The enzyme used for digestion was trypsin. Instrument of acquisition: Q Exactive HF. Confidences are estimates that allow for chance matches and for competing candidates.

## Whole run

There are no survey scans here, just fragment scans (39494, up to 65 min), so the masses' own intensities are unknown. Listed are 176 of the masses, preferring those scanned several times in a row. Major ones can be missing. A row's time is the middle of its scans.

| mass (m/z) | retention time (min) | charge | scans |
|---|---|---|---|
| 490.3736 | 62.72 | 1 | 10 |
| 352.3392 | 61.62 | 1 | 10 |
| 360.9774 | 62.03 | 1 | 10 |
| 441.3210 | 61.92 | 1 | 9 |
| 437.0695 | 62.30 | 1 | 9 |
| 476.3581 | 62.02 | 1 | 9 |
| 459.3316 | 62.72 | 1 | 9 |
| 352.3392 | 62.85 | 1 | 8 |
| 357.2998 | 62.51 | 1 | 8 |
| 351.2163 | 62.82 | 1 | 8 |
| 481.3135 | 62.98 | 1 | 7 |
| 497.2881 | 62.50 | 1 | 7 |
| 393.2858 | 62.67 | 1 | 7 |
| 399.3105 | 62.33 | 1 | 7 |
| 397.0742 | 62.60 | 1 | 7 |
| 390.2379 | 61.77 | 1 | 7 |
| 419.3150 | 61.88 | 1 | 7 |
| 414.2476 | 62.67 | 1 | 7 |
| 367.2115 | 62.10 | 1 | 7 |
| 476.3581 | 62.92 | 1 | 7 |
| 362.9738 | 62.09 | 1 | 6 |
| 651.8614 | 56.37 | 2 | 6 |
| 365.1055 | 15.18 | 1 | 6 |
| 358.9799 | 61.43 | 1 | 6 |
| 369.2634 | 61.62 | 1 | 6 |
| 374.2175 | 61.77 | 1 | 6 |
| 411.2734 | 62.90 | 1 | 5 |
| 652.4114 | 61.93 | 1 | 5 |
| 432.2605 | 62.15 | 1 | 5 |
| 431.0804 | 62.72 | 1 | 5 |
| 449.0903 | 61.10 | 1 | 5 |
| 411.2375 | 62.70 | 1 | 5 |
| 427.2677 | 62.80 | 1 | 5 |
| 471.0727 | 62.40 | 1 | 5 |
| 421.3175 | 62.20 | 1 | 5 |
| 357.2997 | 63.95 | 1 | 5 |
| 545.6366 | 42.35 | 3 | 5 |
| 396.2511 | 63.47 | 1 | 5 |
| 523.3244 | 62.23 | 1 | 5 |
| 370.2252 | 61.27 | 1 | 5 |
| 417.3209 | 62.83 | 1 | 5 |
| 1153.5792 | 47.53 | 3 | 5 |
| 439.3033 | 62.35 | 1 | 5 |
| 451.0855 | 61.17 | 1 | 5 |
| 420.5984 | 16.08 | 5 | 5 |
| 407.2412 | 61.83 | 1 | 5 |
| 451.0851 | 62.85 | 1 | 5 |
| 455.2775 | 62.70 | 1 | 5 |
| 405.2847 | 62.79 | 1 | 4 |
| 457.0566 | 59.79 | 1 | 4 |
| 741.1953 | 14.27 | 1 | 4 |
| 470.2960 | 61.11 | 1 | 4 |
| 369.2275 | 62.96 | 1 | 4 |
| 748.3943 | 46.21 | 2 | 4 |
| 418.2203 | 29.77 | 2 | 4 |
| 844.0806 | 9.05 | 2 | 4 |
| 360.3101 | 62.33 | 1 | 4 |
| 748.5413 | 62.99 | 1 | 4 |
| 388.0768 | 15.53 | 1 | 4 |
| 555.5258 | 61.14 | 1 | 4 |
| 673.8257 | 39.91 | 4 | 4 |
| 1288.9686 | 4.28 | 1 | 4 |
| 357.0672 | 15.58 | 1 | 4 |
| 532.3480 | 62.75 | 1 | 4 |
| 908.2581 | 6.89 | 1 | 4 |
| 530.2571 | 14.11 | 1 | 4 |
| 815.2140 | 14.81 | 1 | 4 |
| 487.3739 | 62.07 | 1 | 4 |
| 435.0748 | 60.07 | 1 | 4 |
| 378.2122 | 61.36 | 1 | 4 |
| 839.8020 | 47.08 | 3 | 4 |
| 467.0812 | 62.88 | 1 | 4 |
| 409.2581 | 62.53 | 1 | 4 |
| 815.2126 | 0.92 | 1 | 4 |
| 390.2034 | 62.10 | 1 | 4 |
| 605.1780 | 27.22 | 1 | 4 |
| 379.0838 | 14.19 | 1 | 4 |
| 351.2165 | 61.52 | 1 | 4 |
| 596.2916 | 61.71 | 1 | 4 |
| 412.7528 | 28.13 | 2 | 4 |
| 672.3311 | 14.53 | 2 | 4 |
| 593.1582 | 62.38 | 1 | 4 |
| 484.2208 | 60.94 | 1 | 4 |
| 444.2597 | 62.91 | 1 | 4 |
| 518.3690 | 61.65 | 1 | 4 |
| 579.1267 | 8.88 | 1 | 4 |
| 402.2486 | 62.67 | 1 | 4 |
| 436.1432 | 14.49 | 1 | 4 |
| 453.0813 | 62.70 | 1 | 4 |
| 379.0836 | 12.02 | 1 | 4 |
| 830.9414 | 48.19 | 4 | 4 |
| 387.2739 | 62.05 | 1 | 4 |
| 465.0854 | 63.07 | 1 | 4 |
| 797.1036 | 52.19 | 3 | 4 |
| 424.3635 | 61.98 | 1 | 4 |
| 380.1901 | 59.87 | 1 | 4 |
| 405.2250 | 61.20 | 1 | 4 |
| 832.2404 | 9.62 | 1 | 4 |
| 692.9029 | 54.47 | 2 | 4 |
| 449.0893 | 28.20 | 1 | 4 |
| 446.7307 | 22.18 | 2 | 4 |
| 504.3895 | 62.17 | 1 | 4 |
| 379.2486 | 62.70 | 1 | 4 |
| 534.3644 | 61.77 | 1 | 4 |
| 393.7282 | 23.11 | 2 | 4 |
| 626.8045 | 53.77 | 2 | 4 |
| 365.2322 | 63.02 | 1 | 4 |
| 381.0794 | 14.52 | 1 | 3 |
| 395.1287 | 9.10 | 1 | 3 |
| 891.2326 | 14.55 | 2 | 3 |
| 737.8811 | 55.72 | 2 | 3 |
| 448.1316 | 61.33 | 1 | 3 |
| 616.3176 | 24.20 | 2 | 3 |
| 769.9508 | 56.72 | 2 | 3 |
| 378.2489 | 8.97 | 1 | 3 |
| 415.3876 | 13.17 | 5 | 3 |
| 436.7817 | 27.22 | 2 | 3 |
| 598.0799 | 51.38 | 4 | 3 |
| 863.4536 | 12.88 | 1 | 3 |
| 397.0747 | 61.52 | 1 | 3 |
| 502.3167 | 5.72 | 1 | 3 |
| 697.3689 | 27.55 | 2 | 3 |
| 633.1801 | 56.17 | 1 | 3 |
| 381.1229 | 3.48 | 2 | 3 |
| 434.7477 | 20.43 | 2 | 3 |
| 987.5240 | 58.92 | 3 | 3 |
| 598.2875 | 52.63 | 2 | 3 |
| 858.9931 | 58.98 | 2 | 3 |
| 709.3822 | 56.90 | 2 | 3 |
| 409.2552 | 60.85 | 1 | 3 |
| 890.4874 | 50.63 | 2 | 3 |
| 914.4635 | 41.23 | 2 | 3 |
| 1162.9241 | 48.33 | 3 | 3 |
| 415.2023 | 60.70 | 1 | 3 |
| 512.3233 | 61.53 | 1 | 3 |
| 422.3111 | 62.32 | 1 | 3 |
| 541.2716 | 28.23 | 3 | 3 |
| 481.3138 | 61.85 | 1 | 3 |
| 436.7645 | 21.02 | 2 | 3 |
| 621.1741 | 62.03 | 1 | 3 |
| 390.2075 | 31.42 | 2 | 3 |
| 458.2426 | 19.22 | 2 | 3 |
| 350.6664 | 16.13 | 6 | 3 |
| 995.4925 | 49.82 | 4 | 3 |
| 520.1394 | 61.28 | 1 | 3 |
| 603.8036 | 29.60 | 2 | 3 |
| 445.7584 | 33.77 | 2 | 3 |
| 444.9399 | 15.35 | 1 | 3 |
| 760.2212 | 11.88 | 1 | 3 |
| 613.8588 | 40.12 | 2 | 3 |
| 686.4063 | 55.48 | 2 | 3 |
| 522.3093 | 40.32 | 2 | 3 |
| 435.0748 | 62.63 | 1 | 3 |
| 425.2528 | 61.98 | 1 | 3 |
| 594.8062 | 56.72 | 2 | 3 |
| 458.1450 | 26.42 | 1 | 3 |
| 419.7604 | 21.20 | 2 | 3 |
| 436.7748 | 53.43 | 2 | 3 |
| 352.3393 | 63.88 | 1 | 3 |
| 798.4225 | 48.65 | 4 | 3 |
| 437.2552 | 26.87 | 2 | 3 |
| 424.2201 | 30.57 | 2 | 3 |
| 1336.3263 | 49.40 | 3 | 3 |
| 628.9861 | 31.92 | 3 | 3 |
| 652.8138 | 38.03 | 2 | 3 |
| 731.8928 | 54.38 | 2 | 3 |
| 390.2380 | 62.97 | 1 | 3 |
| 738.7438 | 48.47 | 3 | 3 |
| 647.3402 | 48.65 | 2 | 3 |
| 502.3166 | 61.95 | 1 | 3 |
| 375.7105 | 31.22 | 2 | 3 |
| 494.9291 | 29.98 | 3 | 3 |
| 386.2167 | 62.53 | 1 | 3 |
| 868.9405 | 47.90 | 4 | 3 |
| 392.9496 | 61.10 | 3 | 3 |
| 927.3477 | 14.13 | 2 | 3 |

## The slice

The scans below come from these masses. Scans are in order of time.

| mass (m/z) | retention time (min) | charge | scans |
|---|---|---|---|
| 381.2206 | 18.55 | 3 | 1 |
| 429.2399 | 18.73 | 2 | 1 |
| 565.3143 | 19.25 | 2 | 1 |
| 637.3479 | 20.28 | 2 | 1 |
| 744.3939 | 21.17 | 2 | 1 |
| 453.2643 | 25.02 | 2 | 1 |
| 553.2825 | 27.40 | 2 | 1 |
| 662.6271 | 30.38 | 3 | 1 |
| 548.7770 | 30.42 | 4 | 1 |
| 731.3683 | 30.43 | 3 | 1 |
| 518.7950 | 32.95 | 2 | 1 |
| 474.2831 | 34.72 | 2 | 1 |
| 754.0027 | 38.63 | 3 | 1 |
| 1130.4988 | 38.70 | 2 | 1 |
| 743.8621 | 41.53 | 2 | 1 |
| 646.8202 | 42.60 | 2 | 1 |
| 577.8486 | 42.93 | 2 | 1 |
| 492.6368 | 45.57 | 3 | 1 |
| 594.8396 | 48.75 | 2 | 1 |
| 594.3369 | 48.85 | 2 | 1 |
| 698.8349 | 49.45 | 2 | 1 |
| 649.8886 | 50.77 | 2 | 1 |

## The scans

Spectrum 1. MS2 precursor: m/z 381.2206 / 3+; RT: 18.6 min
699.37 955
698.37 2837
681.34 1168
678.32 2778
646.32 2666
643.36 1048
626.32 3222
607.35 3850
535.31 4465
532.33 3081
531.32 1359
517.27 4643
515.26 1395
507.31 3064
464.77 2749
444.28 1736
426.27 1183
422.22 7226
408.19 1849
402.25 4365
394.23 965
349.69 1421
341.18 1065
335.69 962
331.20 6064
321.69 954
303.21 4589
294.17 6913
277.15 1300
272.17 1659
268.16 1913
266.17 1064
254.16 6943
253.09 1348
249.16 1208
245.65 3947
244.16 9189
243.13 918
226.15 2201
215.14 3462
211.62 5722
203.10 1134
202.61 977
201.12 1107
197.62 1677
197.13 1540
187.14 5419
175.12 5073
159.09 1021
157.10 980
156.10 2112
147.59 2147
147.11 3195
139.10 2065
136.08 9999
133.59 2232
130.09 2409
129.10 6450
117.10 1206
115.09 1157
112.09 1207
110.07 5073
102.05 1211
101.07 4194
Explained peaks: imm. Q = 101.07, imm. H = 110.07, imm. R-NH3 = 112.09, y1-H2O = 129.10, y1-NH3 = 130.09, imm. Y = 136.08, y1 = 147.11, b2^2 = 147.59, y3-H2O^2 = 157.10, LS internal = 201.12, b3-H2O^2 = 202.61, b3-NH3^2 = 203.10, b3^2 = 211.62, y2-H2O = 226.15, y2 = 244.16, a2 = 266.17, b4^2 = 268.16, b2 = 294.17, y3 = 331.20, b5-NH3^2 = 341.18, b5^2 = 349.69, a3 = 394.23, b3 = 422.22, y4-H2O = 426.27, y4 = 444.28, a4 = 507.31, b4 = 535.31, y5 = 607.35, b5-NH3 = 681.34, b5 = 698.37
ID: RHQIYLSPK
Reliability: 99%
Other candidates: nothing close

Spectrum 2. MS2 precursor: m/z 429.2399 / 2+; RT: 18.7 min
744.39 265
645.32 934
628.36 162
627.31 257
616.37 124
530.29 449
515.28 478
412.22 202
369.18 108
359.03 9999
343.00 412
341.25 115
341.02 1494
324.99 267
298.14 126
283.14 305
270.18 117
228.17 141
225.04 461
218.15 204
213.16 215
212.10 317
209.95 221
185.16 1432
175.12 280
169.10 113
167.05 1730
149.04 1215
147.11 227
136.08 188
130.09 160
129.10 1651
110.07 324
Explained peaks: y1-H2O = 129.10, y1-NH3 = 130.09, y1 = 147.11, a2 = 185.16, b2 = 213.16, y2 = 218.15, y4-NH3 = 412.22, y5 = 530.29, y6-H2O = 627.31, y6 = 645.32, y7 = 744.39
ID: IVDTPNAK
Reliability: 50%
Other candidates: LVDTPNAK [50%]

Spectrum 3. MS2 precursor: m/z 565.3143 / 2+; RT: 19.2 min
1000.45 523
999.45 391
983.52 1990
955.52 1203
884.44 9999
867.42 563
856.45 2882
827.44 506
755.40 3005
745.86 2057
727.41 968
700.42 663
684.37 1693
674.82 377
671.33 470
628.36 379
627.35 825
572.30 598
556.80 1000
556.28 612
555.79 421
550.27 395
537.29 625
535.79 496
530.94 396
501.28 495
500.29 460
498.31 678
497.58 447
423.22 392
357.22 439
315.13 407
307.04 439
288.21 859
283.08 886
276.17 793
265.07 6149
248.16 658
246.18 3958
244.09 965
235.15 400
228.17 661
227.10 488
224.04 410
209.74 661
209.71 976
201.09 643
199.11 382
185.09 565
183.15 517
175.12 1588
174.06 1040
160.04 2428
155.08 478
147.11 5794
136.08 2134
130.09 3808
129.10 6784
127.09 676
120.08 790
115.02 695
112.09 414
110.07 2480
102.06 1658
Explained peaks: imm. E = 102.06, imm. R-NH3 = 112.09, y1-H2O = 129.10, y1-NH3 = 130.09, y1 = 147.11, y2-H2O = 228.17, y2 = 246.18, y3-H2O = 357.22, b4 = 498.31, precursor-NH3^2 = 556.80, b5 = 627.35, b6 = 684.37, a7 = 727.41, b7 = 755.40, a8 = 856.45, b8-NH3 = 867.42, b8 = 884.44, a9 = 955.52, b9 = 983.52
ID: RLVEEGAEVK
Reliability: 99%
Other candidates: nothing close

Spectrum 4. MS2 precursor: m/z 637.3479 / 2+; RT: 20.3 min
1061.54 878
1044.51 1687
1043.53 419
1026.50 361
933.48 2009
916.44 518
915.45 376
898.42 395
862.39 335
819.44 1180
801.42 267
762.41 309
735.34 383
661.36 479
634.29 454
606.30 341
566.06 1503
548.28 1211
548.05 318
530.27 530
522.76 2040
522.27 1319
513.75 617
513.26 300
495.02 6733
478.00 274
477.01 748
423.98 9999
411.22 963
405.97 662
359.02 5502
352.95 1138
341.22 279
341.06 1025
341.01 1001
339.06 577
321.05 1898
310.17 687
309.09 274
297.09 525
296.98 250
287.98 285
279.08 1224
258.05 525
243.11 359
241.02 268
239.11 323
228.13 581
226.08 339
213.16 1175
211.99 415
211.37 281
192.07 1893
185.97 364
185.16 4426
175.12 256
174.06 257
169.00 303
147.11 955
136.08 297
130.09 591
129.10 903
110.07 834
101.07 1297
Explained peaks: imm. Q = 101.07, imm. H = 110.07, y1-H2O = 129.10, y1-NH3 = 130.09, imm. Y = 136.08, y1 = 147.11, a2 = 185.16, b2 = 213.16, y2 = 310.17, b3 = 341.22, y3 = 411.22, y9-H2O^2 = 522.27, y9-NH3^2 = 522.76, y4-H2O = 530.27, y4 = 548.28, y5 = 661.36, y6 = 762.41, y7-H2O = 801.42, y7 = 819.44, y8-NH3 = 916.44, y8 = 933.48, y9-H2O = 1043.53, y9-NH3 = 1044.51, y9 = 1061.54
ID: LVQNGTLHTYK
Reliability: 99%
Other candidates: nothing close

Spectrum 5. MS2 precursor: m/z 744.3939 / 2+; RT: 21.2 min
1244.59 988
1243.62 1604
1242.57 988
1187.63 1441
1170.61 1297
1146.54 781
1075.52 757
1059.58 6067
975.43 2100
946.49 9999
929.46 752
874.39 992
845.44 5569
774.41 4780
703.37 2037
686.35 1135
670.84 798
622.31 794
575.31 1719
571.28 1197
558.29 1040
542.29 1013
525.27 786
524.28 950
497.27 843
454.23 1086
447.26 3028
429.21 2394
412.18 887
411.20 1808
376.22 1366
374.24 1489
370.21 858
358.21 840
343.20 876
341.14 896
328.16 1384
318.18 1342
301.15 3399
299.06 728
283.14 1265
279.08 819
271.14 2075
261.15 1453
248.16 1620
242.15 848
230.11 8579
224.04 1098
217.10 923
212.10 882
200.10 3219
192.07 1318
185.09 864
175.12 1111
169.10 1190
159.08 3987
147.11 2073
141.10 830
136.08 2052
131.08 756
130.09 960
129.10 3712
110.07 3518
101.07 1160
Explained peaks: imm. Q = 101.07, y1-H2O = 129.10, y1-NH3 = 130.09, a2 = 131.08, y1 = 147.11, b2 = 159.08, AQ internal = 200.10, b3-H2O = 212.10, b3 = 230.11, QL internal = 242.15, y2 = 248.16, AAQ internal = 271.14, b4-H2O = 283.14, b4 = 301.15, AQQ internal = 328.16, y3-H2O = 358.21, y3 = 376.22, b5-H2O = 411.20, b5-NH3 = 412.18, b5 = 429.21, y4 = 447.26, b6-H2O = 524.28, b6-NH3 = 525.27, b6 = 542.29, y5-NH3 = 558.29, y5 = 575.31, y6-NH3 = 686.35, y6 = 703.37, y7 = 774.41, y8 = 845.44, y9-NH3 = 929.46, y9 = 946.49, y10 = 1059.58, y11-NH3 = 1170.61, y11 = 1187.63
ID: TGAAQLTAAQQAQTK
Reliability: 99%
Other candidates: nothing close

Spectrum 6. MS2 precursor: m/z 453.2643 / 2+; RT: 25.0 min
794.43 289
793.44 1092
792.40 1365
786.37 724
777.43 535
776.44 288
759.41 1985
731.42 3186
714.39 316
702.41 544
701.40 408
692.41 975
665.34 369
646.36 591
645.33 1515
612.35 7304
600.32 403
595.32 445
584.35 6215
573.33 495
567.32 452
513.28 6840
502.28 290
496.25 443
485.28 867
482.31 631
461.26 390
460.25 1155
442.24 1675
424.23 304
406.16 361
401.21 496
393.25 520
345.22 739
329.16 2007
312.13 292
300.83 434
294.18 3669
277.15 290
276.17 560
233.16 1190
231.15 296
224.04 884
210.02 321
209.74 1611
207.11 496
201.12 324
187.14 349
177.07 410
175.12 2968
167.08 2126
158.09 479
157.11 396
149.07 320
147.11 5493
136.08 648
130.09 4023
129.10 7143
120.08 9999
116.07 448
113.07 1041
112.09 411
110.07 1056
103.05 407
Explained peaks: imm. R-NH3 = 112.09, imm. F = 120.08, y1-H2O = 129.10, y1-NH3 = 130.09, y1 = 147.11, y2-H2O = 276.17, y2-NH3 = 277.15, y2 = 294.18, b3-NH3 = 312.13, b3 = 329.16, y3 = 393.25, b4-H2O = 424.23, b4 = 442.24, a5 = 485.28, b5-NH3 = 496.25, b5 = 513.28, a6 = 584.35, b6-NH3 = 595.32, b6 = 612.35, a7 = 731.42, b7 = 759.41
ID: RGDIAVFK
Reliability: 99%
Other candidates: nothing close

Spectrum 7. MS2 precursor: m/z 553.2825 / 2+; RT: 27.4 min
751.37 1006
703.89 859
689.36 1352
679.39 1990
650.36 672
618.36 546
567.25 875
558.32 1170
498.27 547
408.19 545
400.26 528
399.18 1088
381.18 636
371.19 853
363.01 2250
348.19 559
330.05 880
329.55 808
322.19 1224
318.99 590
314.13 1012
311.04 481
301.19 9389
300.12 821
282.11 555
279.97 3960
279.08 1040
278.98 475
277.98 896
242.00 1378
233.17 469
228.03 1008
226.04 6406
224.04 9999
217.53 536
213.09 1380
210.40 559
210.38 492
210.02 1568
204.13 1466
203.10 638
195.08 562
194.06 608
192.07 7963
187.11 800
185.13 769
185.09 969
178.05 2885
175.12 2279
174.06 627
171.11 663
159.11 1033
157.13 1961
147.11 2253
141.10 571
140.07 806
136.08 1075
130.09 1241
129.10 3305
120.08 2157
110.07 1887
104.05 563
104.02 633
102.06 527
Explained peaks: a1 = 102.06, imm. M = 104.05, y1-H2O = 129.10, y1-NH3 = 130.09, y1 = 147.11, y2-NH3 = 187.11, a2 = 203.10, y2 = 204.13, b2-H2O = 213.09, b3-H2O = 300.12, y3 = 301.19, y4 = 400.26, y6 = 558.32, y7 = 689.36
ID: ETSVMSAVPGK
Reliability: 99%
Other candidates: nothing close

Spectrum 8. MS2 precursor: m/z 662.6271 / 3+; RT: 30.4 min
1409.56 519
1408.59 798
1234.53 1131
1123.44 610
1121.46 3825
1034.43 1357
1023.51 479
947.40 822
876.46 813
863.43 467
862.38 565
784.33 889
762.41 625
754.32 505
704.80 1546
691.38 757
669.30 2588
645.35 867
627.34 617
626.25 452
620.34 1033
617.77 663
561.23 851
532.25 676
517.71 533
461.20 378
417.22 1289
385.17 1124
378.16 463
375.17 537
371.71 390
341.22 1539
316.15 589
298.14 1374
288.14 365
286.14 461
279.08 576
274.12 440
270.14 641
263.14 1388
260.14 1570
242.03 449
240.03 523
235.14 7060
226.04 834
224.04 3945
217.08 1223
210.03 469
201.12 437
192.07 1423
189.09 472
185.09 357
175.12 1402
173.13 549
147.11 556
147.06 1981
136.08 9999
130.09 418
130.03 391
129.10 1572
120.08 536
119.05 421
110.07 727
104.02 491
Explained peaks: imm. H = 110.07, imm. Y = 136.08, TV-CO internal = 173.13, y1 = 175.12, DT-CO internal = 189.09, TV internal = 201.12, DT internal = 217.08, a2 = 235.14, C[+71.0371]I-CO internal = 260.14, b2 = 263.14, VC[+71.0371] internal = 274.12, C[+71.0371]I internal = 288.14, VDT-H2O internal = 298.14, VDT internal = 316.15, TVC[+71.0371] internal = 375.17, b3 = 378.16, y3 = 417.22, b4-H2O = 461.20, y8^2 = 517.71, y4 = 532.25, y9^2 = 561.23, y10^2 = 617.77, y5 = 669.30, y11^2 = 704.80, y12^2 = 754.32, y6 = 784.33, y14^2 = 862.38, y7 = 947.40, y8 = 1034.43, y9 = 1121.46, y10 = 1234.53, y11 = 1408.59
ID: YVDTVC[+71.0371]ISSYDHDNQR
Reliability: 90%
Other candidates: nothing close

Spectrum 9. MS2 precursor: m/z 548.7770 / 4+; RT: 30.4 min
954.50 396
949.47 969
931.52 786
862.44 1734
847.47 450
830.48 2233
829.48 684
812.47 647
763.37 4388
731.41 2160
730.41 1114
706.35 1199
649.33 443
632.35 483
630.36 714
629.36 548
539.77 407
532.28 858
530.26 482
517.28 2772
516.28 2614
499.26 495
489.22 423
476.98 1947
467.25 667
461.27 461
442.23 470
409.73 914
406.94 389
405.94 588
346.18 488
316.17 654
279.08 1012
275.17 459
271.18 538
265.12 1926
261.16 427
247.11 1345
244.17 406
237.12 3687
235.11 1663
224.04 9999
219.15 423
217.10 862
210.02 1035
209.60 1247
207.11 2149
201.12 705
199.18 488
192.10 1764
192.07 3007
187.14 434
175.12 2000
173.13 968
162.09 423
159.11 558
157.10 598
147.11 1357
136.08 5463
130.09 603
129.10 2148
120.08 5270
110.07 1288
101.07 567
Explained peaks: imm. Q = 101.07, imm. H = 110.07, imm. F = 120.08, y1-H2O = 129.10, y1-NH3 = 130.09, imm. Y = 136.08, y1 = 147.11, a2 = 237.12, y2 = 244.17, b2-H2O = 247.11, b2 = 265.12, y8^2 = 442.23, y12-H2O^2 = 632.35, y9 = 954.50
ID: TYFAGDQQTLLAN[+0.9840]GTHTKPK
Reliability: 45%
Other candidates: nothing close

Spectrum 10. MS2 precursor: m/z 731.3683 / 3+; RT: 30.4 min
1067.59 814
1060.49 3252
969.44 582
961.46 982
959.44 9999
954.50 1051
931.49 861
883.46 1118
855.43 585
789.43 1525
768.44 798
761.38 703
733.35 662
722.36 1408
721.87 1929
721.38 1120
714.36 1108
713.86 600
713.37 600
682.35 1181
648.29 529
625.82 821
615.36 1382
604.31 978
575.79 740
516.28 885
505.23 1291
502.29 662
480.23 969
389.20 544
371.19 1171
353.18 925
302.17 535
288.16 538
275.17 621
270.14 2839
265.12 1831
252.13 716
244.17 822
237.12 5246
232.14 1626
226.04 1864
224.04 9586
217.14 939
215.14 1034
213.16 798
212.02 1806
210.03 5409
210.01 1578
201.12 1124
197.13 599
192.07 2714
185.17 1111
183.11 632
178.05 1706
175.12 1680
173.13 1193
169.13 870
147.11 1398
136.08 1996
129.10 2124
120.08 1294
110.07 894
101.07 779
Explained peaks: imm. Q = 101.07, imm. H = 110.07, imm. F = 120.08, y1-H2O = 129.10, imm. Y = 136.08, y1 = 147.11, a2 = 237.12, y2 = 244.17, b2 = 265.12, y7 = 768.44, y16^2 = 855.43, y8 = 883.46, y9 = 954.50, y10 = 1067.59
ID: TYFAGDQQTLLAN[+0.9840]GTHTKPK
Reliability: 80%
Other candidates: nothing close

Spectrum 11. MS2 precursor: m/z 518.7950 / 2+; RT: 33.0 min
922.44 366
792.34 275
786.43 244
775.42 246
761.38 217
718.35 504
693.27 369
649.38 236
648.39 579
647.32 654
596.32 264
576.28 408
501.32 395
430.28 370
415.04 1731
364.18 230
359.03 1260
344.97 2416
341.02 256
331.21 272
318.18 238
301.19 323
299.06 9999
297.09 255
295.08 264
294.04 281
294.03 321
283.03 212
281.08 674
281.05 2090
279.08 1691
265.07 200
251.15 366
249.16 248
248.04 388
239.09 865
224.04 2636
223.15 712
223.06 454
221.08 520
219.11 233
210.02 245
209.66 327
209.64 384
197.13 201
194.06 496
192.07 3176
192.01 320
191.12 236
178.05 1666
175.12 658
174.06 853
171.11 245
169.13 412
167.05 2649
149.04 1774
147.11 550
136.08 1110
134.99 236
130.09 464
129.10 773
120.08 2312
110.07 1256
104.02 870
Explained peaks: imm. H = 110.07, y1-H2O = 129.10, y1-NH3 = 130.09, imm. Y = 136.08, y1 = 147.11, a2 = 223.15, b2 = 251.15, b5-H2O = 596.32, y6 = 786.43
ID: HLYSIYLK
Reliability: 85%
Other candidates: nothing close
Apparently also in the isolation window: LGFAAGSMGPK, charge 2, m/z 518.27; its peaks: b2 = 171.11, y3 = 301.19, b3 = 318.18, y6 = 576.28, y7 = 647.32, y10 = 922.44

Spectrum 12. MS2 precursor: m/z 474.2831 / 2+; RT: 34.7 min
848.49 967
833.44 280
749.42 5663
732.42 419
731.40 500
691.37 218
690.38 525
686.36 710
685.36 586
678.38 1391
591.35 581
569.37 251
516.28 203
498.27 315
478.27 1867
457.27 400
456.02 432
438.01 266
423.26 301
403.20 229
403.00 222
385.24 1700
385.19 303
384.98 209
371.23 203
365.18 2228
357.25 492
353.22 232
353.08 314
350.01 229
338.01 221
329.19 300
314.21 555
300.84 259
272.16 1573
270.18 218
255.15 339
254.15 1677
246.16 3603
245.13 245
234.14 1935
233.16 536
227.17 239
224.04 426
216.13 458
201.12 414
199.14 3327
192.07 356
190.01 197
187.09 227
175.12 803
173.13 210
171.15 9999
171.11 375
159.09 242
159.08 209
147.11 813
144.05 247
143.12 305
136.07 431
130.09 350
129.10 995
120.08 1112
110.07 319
Explained peaks: y1-H2O = 129.10, y1-NH3 = 130.09, VA-CO internal = 143.12, y1 = 147.11, AS internal = 159.08, VA internal = 171.11, a2 = 171.15, SI-CO internal = 173.13, b2 = 199.14, SI internal = 201.12, y2-H2O = 216.13, IL internal = 227.17, y2 = 234.14, LM internal = 245.13, ASI-H2O internal = 254.15, b3 = 270.18, ASI internal = 272.16, SIL internal = 314.21, y3 = 365.18, VASI internal = 371.23, ASIL internal = 385.24, y4 = 478.27, y5 = 591.35, y6 = 678.38, y7-H2O = 731.40, y7 = 749.42, y8 = 848.49
ID: VVASILMSK
Reliability: 99%
Other candidates: nothing close

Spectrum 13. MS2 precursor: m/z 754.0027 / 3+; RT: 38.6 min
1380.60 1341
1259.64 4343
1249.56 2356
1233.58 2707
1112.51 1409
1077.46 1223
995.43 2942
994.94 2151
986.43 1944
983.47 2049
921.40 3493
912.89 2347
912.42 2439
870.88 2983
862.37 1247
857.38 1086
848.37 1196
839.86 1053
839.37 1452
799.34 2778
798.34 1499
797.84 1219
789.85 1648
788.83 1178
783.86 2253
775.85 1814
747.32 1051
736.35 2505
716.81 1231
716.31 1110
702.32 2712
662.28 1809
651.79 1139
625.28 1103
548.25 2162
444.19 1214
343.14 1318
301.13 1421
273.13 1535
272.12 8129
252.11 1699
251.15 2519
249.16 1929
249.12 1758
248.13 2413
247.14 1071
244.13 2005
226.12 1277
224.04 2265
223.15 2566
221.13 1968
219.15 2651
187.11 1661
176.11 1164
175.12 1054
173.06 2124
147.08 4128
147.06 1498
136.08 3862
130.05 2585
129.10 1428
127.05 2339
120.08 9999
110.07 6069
Explained peaks: imm. H = 110.07, imm. F = 120.08, y1-NH3 = 130.05, imm. Y = 136.08, y1 = 147.08, b2 = 173.06, SV internal = 187.11, VF-CO internal = 219.15, FT-CO internal = 221.13, LH-CO internal = 223.15, a3 = 244.13, VF internal = 247.14, y2 = 248.13, FT internal = 249.12, LH internal = 251.15, HN internal = 252.11, b3 = 272.12, HY internal = 301.13, y4 = 548.25, y10^2 = 625.28, y13^2 = 783.86, y6 = 799.34, b15-NH3^2 = 848.37, b8-H2O = 862.37, y14^2 = 870.88, y7 = 912.42, y15-NH3^2 = 912.89, y15^2 = 921.40, y8 = 983.47, y16-NH3^2 = 986.43, y16^2 = 994.94, y16^2 isotope = 995.43, y9 = 1112.51, y10 = 1249.56, y11 = 1380.60
ID: GDVFTC[+71.0371]SVMHEALHNHYTQ
Reliability: 90%
Other candidates: nothing close

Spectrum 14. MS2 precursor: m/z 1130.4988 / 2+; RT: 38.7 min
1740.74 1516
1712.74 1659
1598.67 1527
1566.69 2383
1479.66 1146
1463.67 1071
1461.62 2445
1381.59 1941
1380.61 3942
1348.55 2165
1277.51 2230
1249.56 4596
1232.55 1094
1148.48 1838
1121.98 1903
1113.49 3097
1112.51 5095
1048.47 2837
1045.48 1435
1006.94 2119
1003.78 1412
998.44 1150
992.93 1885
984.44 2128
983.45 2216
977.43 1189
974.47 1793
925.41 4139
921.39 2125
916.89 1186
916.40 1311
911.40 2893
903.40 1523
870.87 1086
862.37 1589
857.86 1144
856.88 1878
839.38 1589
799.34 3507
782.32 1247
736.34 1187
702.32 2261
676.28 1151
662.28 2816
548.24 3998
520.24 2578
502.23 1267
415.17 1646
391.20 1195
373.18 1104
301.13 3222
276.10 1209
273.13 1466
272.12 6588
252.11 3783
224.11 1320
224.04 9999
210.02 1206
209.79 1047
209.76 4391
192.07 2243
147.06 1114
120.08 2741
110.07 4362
Same neutral mass as scan 13, at another charge and at about the same time. Shared peaks include scan 13's y4, y6, y8, y9, y10, y11, y14^2 and y15^2.
Explained peaks: imm. H = 110.07, imm. F = 120.08, HN-CO internal = 224.11, HN internal = 252.11, b3 = 272.12, HY-CO internal = 273.13, TC[+71.0371] internal = 276.10, HY internal = 301.13, NHY internal = 415.17, b5-H2O = 502.23, b5 = 520.24, y4 = 548.24, y5 = 662.28, b6-H2O = 676.28, y6-NH3 = 782.32, y6 = 799.34, b15^2 = 856.88, b8-H2O = 862.37, y14^2 = 870.87, b16-H2O^2 = 916.40, b16-NH3^2 = 916.89, y15^2 = 921.39, b16^2 = 925.41, y8 = 983.45, b17-NH3^2 = 998.44, b17^2 = 1006.94, b18-H2O^2 = 1048.47, y9 = 1112.51, precursor-NH3^2 = 1121.98, b10 = 1148.48, y10-NH3 = 1232.55, y10 = 1249.56, b11 = 1277.51, b12 = 1348.55, y11 = 1380.61, b13 = 1461.62, y12 = 1479.66, y13 = 1566.69, b14 = 1598.67, b15 = 1712.74, y14 = 1740.74
ID: GDVFTC[+71.0371]SVMHEALHNHYTQ
Reliability: 90%
Other candidates: nothing close

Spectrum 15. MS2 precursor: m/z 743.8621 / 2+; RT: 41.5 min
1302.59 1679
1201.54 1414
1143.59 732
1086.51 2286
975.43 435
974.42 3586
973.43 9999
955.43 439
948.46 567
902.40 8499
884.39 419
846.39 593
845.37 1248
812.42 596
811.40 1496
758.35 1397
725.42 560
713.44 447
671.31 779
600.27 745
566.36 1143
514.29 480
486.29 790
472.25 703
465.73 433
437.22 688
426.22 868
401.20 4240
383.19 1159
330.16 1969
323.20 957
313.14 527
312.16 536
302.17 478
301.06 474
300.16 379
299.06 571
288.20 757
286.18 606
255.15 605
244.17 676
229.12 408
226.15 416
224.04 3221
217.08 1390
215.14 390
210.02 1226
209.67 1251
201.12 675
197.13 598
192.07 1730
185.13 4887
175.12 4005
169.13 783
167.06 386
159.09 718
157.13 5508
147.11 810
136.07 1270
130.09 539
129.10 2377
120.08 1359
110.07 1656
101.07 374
Explained peaks: imm. F = 120.08, imm. Y = 136.07, a2 = 157.13, y1 = 175.12, b2 = 185.13, IT-H2O internal = 197.13, DI-CO internal = 201.12, IT internal = 215.14, TD internal = 217.08, DI internal = 229.12, b3 = 286.18, DIA internal = 300.16, ITD internal = 330.16, b4-H2O = 383.19, b4 = 401.20, y3 = 437.22, y4 = 600.27, y5 = 671.31, y6 = 758.35, y7 = 845.37, y8-H2O = 884.39, y8 = 902.40, y9-H2O = 955.43, y9 = 973.43, y10 = 1086.51, y11 = 1201.54, y12 = 1302.59
ID: AITDIAGSSAYFDR
Reliability: 50%
Other candidates: ALTDIAGSSAYFDR [50%]

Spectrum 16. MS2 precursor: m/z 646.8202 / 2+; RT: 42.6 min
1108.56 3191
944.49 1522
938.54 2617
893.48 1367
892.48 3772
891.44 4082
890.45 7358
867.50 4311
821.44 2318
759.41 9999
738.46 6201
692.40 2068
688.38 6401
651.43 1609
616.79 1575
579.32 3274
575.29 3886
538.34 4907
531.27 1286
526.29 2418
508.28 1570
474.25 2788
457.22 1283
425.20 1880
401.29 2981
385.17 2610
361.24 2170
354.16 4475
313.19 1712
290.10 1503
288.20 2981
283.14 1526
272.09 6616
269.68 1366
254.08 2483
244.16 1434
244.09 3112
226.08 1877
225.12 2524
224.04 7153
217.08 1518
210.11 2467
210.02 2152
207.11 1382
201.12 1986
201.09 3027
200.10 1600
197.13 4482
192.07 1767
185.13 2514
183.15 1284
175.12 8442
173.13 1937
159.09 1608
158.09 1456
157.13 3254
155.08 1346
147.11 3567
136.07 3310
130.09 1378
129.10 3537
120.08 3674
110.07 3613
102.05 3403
Explained peaks: y1-NH3 = 158.09, y1 = 175.12, b3-H2O = 272.09, b3 = 290.10, b4-H2O = 385.17, y4-NH3 = 457.22, y4 = 474.25, y5 = 575.29, y6 = 688.38, y7 = 759.41, y8 = 890.45
ID: DSSLMAITPAMR
Reliability: 99%
Other candidates: nothing close

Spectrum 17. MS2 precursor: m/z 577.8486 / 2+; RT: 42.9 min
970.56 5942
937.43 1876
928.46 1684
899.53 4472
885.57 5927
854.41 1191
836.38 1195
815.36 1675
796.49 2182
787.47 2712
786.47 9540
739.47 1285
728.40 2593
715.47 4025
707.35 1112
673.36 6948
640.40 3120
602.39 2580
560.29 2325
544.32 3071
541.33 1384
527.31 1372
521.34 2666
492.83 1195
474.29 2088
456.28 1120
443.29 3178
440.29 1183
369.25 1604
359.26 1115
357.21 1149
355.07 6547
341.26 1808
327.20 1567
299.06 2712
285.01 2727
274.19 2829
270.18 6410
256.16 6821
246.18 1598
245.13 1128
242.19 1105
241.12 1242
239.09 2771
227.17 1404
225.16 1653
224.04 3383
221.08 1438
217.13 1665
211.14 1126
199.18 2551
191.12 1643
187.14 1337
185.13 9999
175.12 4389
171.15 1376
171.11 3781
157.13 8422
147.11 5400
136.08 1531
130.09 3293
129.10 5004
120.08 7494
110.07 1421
Explained peaks: a2 = 157.13, y1 = 175.12, b2 = 185.13, b3 = 256.16, b4 = 369.25, y4 = 544.32, y5 = 673.36, y7 = 899.53, y8 = 970.56
ID: ALALLEQQLR
Reliability: 99%
Other candidates: nothing close

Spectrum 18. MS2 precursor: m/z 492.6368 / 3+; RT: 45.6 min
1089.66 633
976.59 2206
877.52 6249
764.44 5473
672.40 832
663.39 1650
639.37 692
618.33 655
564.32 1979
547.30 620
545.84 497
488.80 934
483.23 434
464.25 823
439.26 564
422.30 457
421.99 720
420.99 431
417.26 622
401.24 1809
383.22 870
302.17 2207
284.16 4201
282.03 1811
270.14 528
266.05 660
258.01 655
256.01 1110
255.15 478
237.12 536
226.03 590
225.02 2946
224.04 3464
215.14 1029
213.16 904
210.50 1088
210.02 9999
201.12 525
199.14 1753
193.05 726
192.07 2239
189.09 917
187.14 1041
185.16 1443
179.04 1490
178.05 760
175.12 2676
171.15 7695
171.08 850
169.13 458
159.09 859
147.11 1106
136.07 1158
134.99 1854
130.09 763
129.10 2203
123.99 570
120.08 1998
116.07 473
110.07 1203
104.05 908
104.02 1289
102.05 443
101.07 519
Explained peaks: imm. F = 120.08, a2 = 171.15, y1 = 175.12, b2 = 199.14, STL-H2O internal = 284.16, STL internal = 302.17, VSTL internal = 401.24, y3 = 417.26, y7^2 = 439.26, y8^2 = 488.80, y4-NH3 = 547.30, y4 = 564.32, y5 = 663.39, y6 = 764.44, y7 = 877.52, y8 = 976.59, y9 = 1089.66
ID: VVSTLVLTVFNKR
Reliability: 99%
Other candidates: nothing close

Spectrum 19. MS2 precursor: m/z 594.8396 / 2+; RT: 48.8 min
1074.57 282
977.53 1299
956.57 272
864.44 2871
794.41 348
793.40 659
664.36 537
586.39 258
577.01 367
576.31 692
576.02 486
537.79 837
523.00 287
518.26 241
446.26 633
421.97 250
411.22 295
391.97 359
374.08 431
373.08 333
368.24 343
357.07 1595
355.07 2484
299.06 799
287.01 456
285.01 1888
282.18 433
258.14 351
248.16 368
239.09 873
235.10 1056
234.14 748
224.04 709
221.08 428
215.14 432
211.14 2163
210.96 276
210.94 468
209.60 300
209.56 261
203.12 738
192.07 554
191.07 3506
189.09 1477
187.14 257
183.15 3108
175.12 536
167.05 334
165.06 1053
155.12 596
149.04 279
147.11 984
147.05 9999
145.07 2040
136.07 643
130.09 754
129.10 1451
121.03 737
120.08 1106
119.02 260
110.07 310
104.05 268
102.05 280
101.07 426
Explained peaks: imm. E = 102.05, imm. F = 120.08, y1-H2O = 129.10, y1-NH3 = 130.09, y1 = 147.11, a2 = 183.15, b2 = 211.14, y2-H2O = 258.14, PIA internal = 282.18, PIAE internal = 411.22, y4 = 446.26, y10^2 = 537.79, y6 = 664.36, y7 = 793.40, y8 = 864.44, y9 = 977.53, y10 = 1074.57
ID: LPIAEAFGLEK via the M+1 peak
Reliability: 99%
Other candidates: nothing close

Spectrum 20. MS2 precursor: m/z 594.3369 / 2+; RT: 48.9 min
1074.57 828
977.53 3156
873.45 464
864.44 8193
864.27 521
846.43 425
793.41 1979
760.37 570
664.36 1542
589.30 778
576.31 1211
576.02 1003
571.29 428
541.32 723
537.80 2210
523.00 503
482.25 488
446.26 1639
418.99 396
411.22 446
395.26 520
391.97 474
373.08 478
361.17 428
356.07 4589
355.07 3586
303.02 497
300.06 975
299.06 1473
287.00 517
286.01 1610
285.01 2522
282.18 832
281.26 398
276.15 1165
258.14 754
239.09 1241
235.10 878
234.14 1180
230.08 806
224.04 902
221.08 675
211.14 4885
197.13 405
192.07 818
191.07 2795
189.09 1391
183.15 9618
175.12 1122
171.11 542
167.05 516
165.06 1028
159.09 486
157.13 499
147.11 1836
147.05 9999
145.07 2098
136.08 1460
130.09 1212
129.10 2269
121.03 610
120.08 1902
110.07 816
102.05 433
Explained peaks: imm. E = 102.05, imm. F = 120.08, y1-H2O = 129.10, y1-NH3 = 130.09, y1 = 147.11, GL internal = 171.11, a2 = 183.15, b2 = 211.14, y2-H2O = 258.14, y2 = 276.15, PIA internal = 282.18, b4 = 395.26, PIAE internal = 411.22, y4 = 446.26, y10^2 = 537.80, y5-NH3 = 576.31, y6 = 664.36, y7 = 793.41, y8-H2O = 846.43, y8 = 864.44, y9 = 977.53
ID: LPIAEAFGLEK
Reliability: 99%
Other candidates: nothing close

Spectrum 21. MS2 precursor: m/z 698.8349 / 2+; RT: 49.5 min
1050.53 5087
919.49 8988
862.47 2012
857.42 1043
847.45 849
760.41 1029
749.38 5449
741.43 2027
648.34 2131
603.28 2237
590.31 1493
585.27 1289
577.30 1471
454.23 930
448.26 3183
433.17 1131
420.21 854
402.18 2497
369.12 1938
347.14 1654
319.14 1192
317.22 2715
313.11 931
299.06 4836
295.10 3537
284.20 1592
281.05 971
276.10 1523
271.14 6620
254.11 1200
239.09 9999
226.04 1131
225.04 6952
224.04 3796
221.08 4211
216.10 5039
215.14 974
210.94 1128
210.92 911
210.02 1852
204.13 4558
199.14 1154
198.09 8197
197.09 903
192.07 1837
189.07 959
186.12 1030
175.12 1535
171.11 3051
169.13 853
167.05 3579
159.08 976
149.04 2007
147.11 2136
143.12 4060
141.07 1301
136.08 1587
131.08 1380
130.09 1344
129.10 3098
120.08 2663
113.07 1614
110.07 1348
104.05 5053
Explained peaks: imm. M = 104.05, y1-H2O = 129.10, y1-NH3 = 130.09, a2 = 131.08, b2-H2O = 141.07, y1 = 147.11, b2 = 159.08, y2-H2O = 186.12, b3-H2O = 198.09, y2 = 204.13, b3 = 216.10, SGM internal = 276.10, y3 = 317.22, a4 = 319.14, b4 = 347.14, TAEM internal = 433.17, y4 = 448.26, y5 = 577.30, y6 = 648.34, y7 = 749.38, y8 = 862.47, y9 = 919.49, y10 = 1050.53
ID: ASGMMGLTAEMLGK
Reliability: 99%
Other candidates: nothing close

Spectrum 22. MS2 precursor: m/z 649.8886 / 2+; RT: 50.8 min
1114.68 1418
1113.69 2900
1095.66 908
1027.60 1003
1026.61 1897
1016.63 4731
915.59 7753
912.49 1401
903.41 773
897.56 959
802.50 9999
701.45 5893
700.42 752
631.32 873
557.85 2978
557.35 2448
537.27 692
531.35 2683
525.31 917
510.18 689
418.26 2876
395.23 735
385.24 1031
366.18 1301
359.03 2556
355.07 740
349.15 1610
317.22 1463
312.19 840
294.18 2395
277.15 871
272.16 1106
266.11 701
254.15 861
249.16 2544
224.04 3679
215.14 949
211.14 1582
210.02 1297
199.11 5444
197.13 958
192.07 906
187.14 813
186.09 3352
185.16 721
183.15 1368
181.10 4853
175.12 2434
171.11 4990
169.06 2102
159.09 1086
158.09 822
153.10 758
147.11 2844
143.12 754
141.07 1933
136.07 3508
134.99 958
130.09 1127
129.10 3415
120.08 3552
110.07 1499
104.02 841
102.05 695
Explained peaks: y1-H2O = 129.10, y1-NH3 = 130.09, GI-CO internal = 143.12, y1 = 147.11, a2 = 158.09, b2-NH3 = 169.06, GI internal = 171.11, PT-H2O internal = 181.10, b2 = 186.09, TL-CO internal = 187.14, TL-H2O internal = 197.13, PT internal = 199.11, TL internal = 215.14, b3-NH3 = 266.11, PTL-H2O internal = 294.18, PTL internal = 312.19, y3 = 317.22, b4-H2O = 366.18, LTGI internal = 385.24, y4 = 418.26, y5 = 531.35, y11^2 = 557.35, y11^2 isotope = 557.85, y7 = 701.45, y8 = 802.50, y9 = 915.59, y10 = 1016.63, y11 = 1113.69
ID: ANPTLTGILTGLK
Reliability: 99%
Other candidates: nothing close

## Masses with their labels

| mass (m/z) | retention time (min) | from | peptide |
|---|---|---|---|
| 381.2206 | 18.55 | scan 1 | RHQIYLSPK |
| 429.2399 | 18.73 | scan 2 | IVDTPNAK (I or L uncertain) |
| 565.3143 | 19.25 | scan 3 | RLVEEGAEVK |
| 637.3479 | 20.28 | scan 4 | LVQNGTLHTYK |
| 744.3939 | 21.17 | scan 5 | TGAAQLTAAQQAQTK |
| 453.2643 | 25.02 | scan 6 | RGDIAVFK |
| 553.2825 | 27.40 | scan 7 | ETSVMSAVPGK |
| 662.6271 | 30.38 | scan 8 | YVDTVC[+71.0371]ISSYDHDNQR |
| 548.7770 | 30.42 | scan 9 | TYFAGDQQTLLAN[+0.9840]GTHTKPK (only a guess) |
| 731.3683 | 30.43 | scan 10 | TYFAGDQQTLLAN[+0.9840]GTHTKPK (uncertain) |
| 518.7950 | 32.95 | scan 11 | HLYSIYLK |
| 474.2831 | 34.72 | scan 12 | VVASILMSK |
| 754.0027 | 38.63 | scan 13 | GDVFTC[+71.0371]SVMHEALHNHYTQ |
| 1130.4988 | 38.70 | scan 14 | GDVFTC[+71.0371]SVMHEALHNHYTQ |
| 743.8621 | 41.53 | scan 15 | AITDIAGSSAYFDR (I or L uncertain) |
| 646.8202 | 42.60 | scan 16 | DSSLMAITPAMR |
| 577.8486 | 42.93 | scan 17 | ALALLEQQLR |
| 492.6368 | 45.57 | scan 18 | VVSTLVLTVFNKR |
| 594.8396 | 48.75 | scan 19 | LPIAEAFGLEK via the M+1 peak |
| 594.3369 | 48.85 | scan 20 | LPIAEAFGLEK |
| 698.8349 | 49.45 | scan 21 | ASGMMGLTAEMLGK |
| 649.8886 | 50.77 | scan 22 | ANPTLTGILTGLK |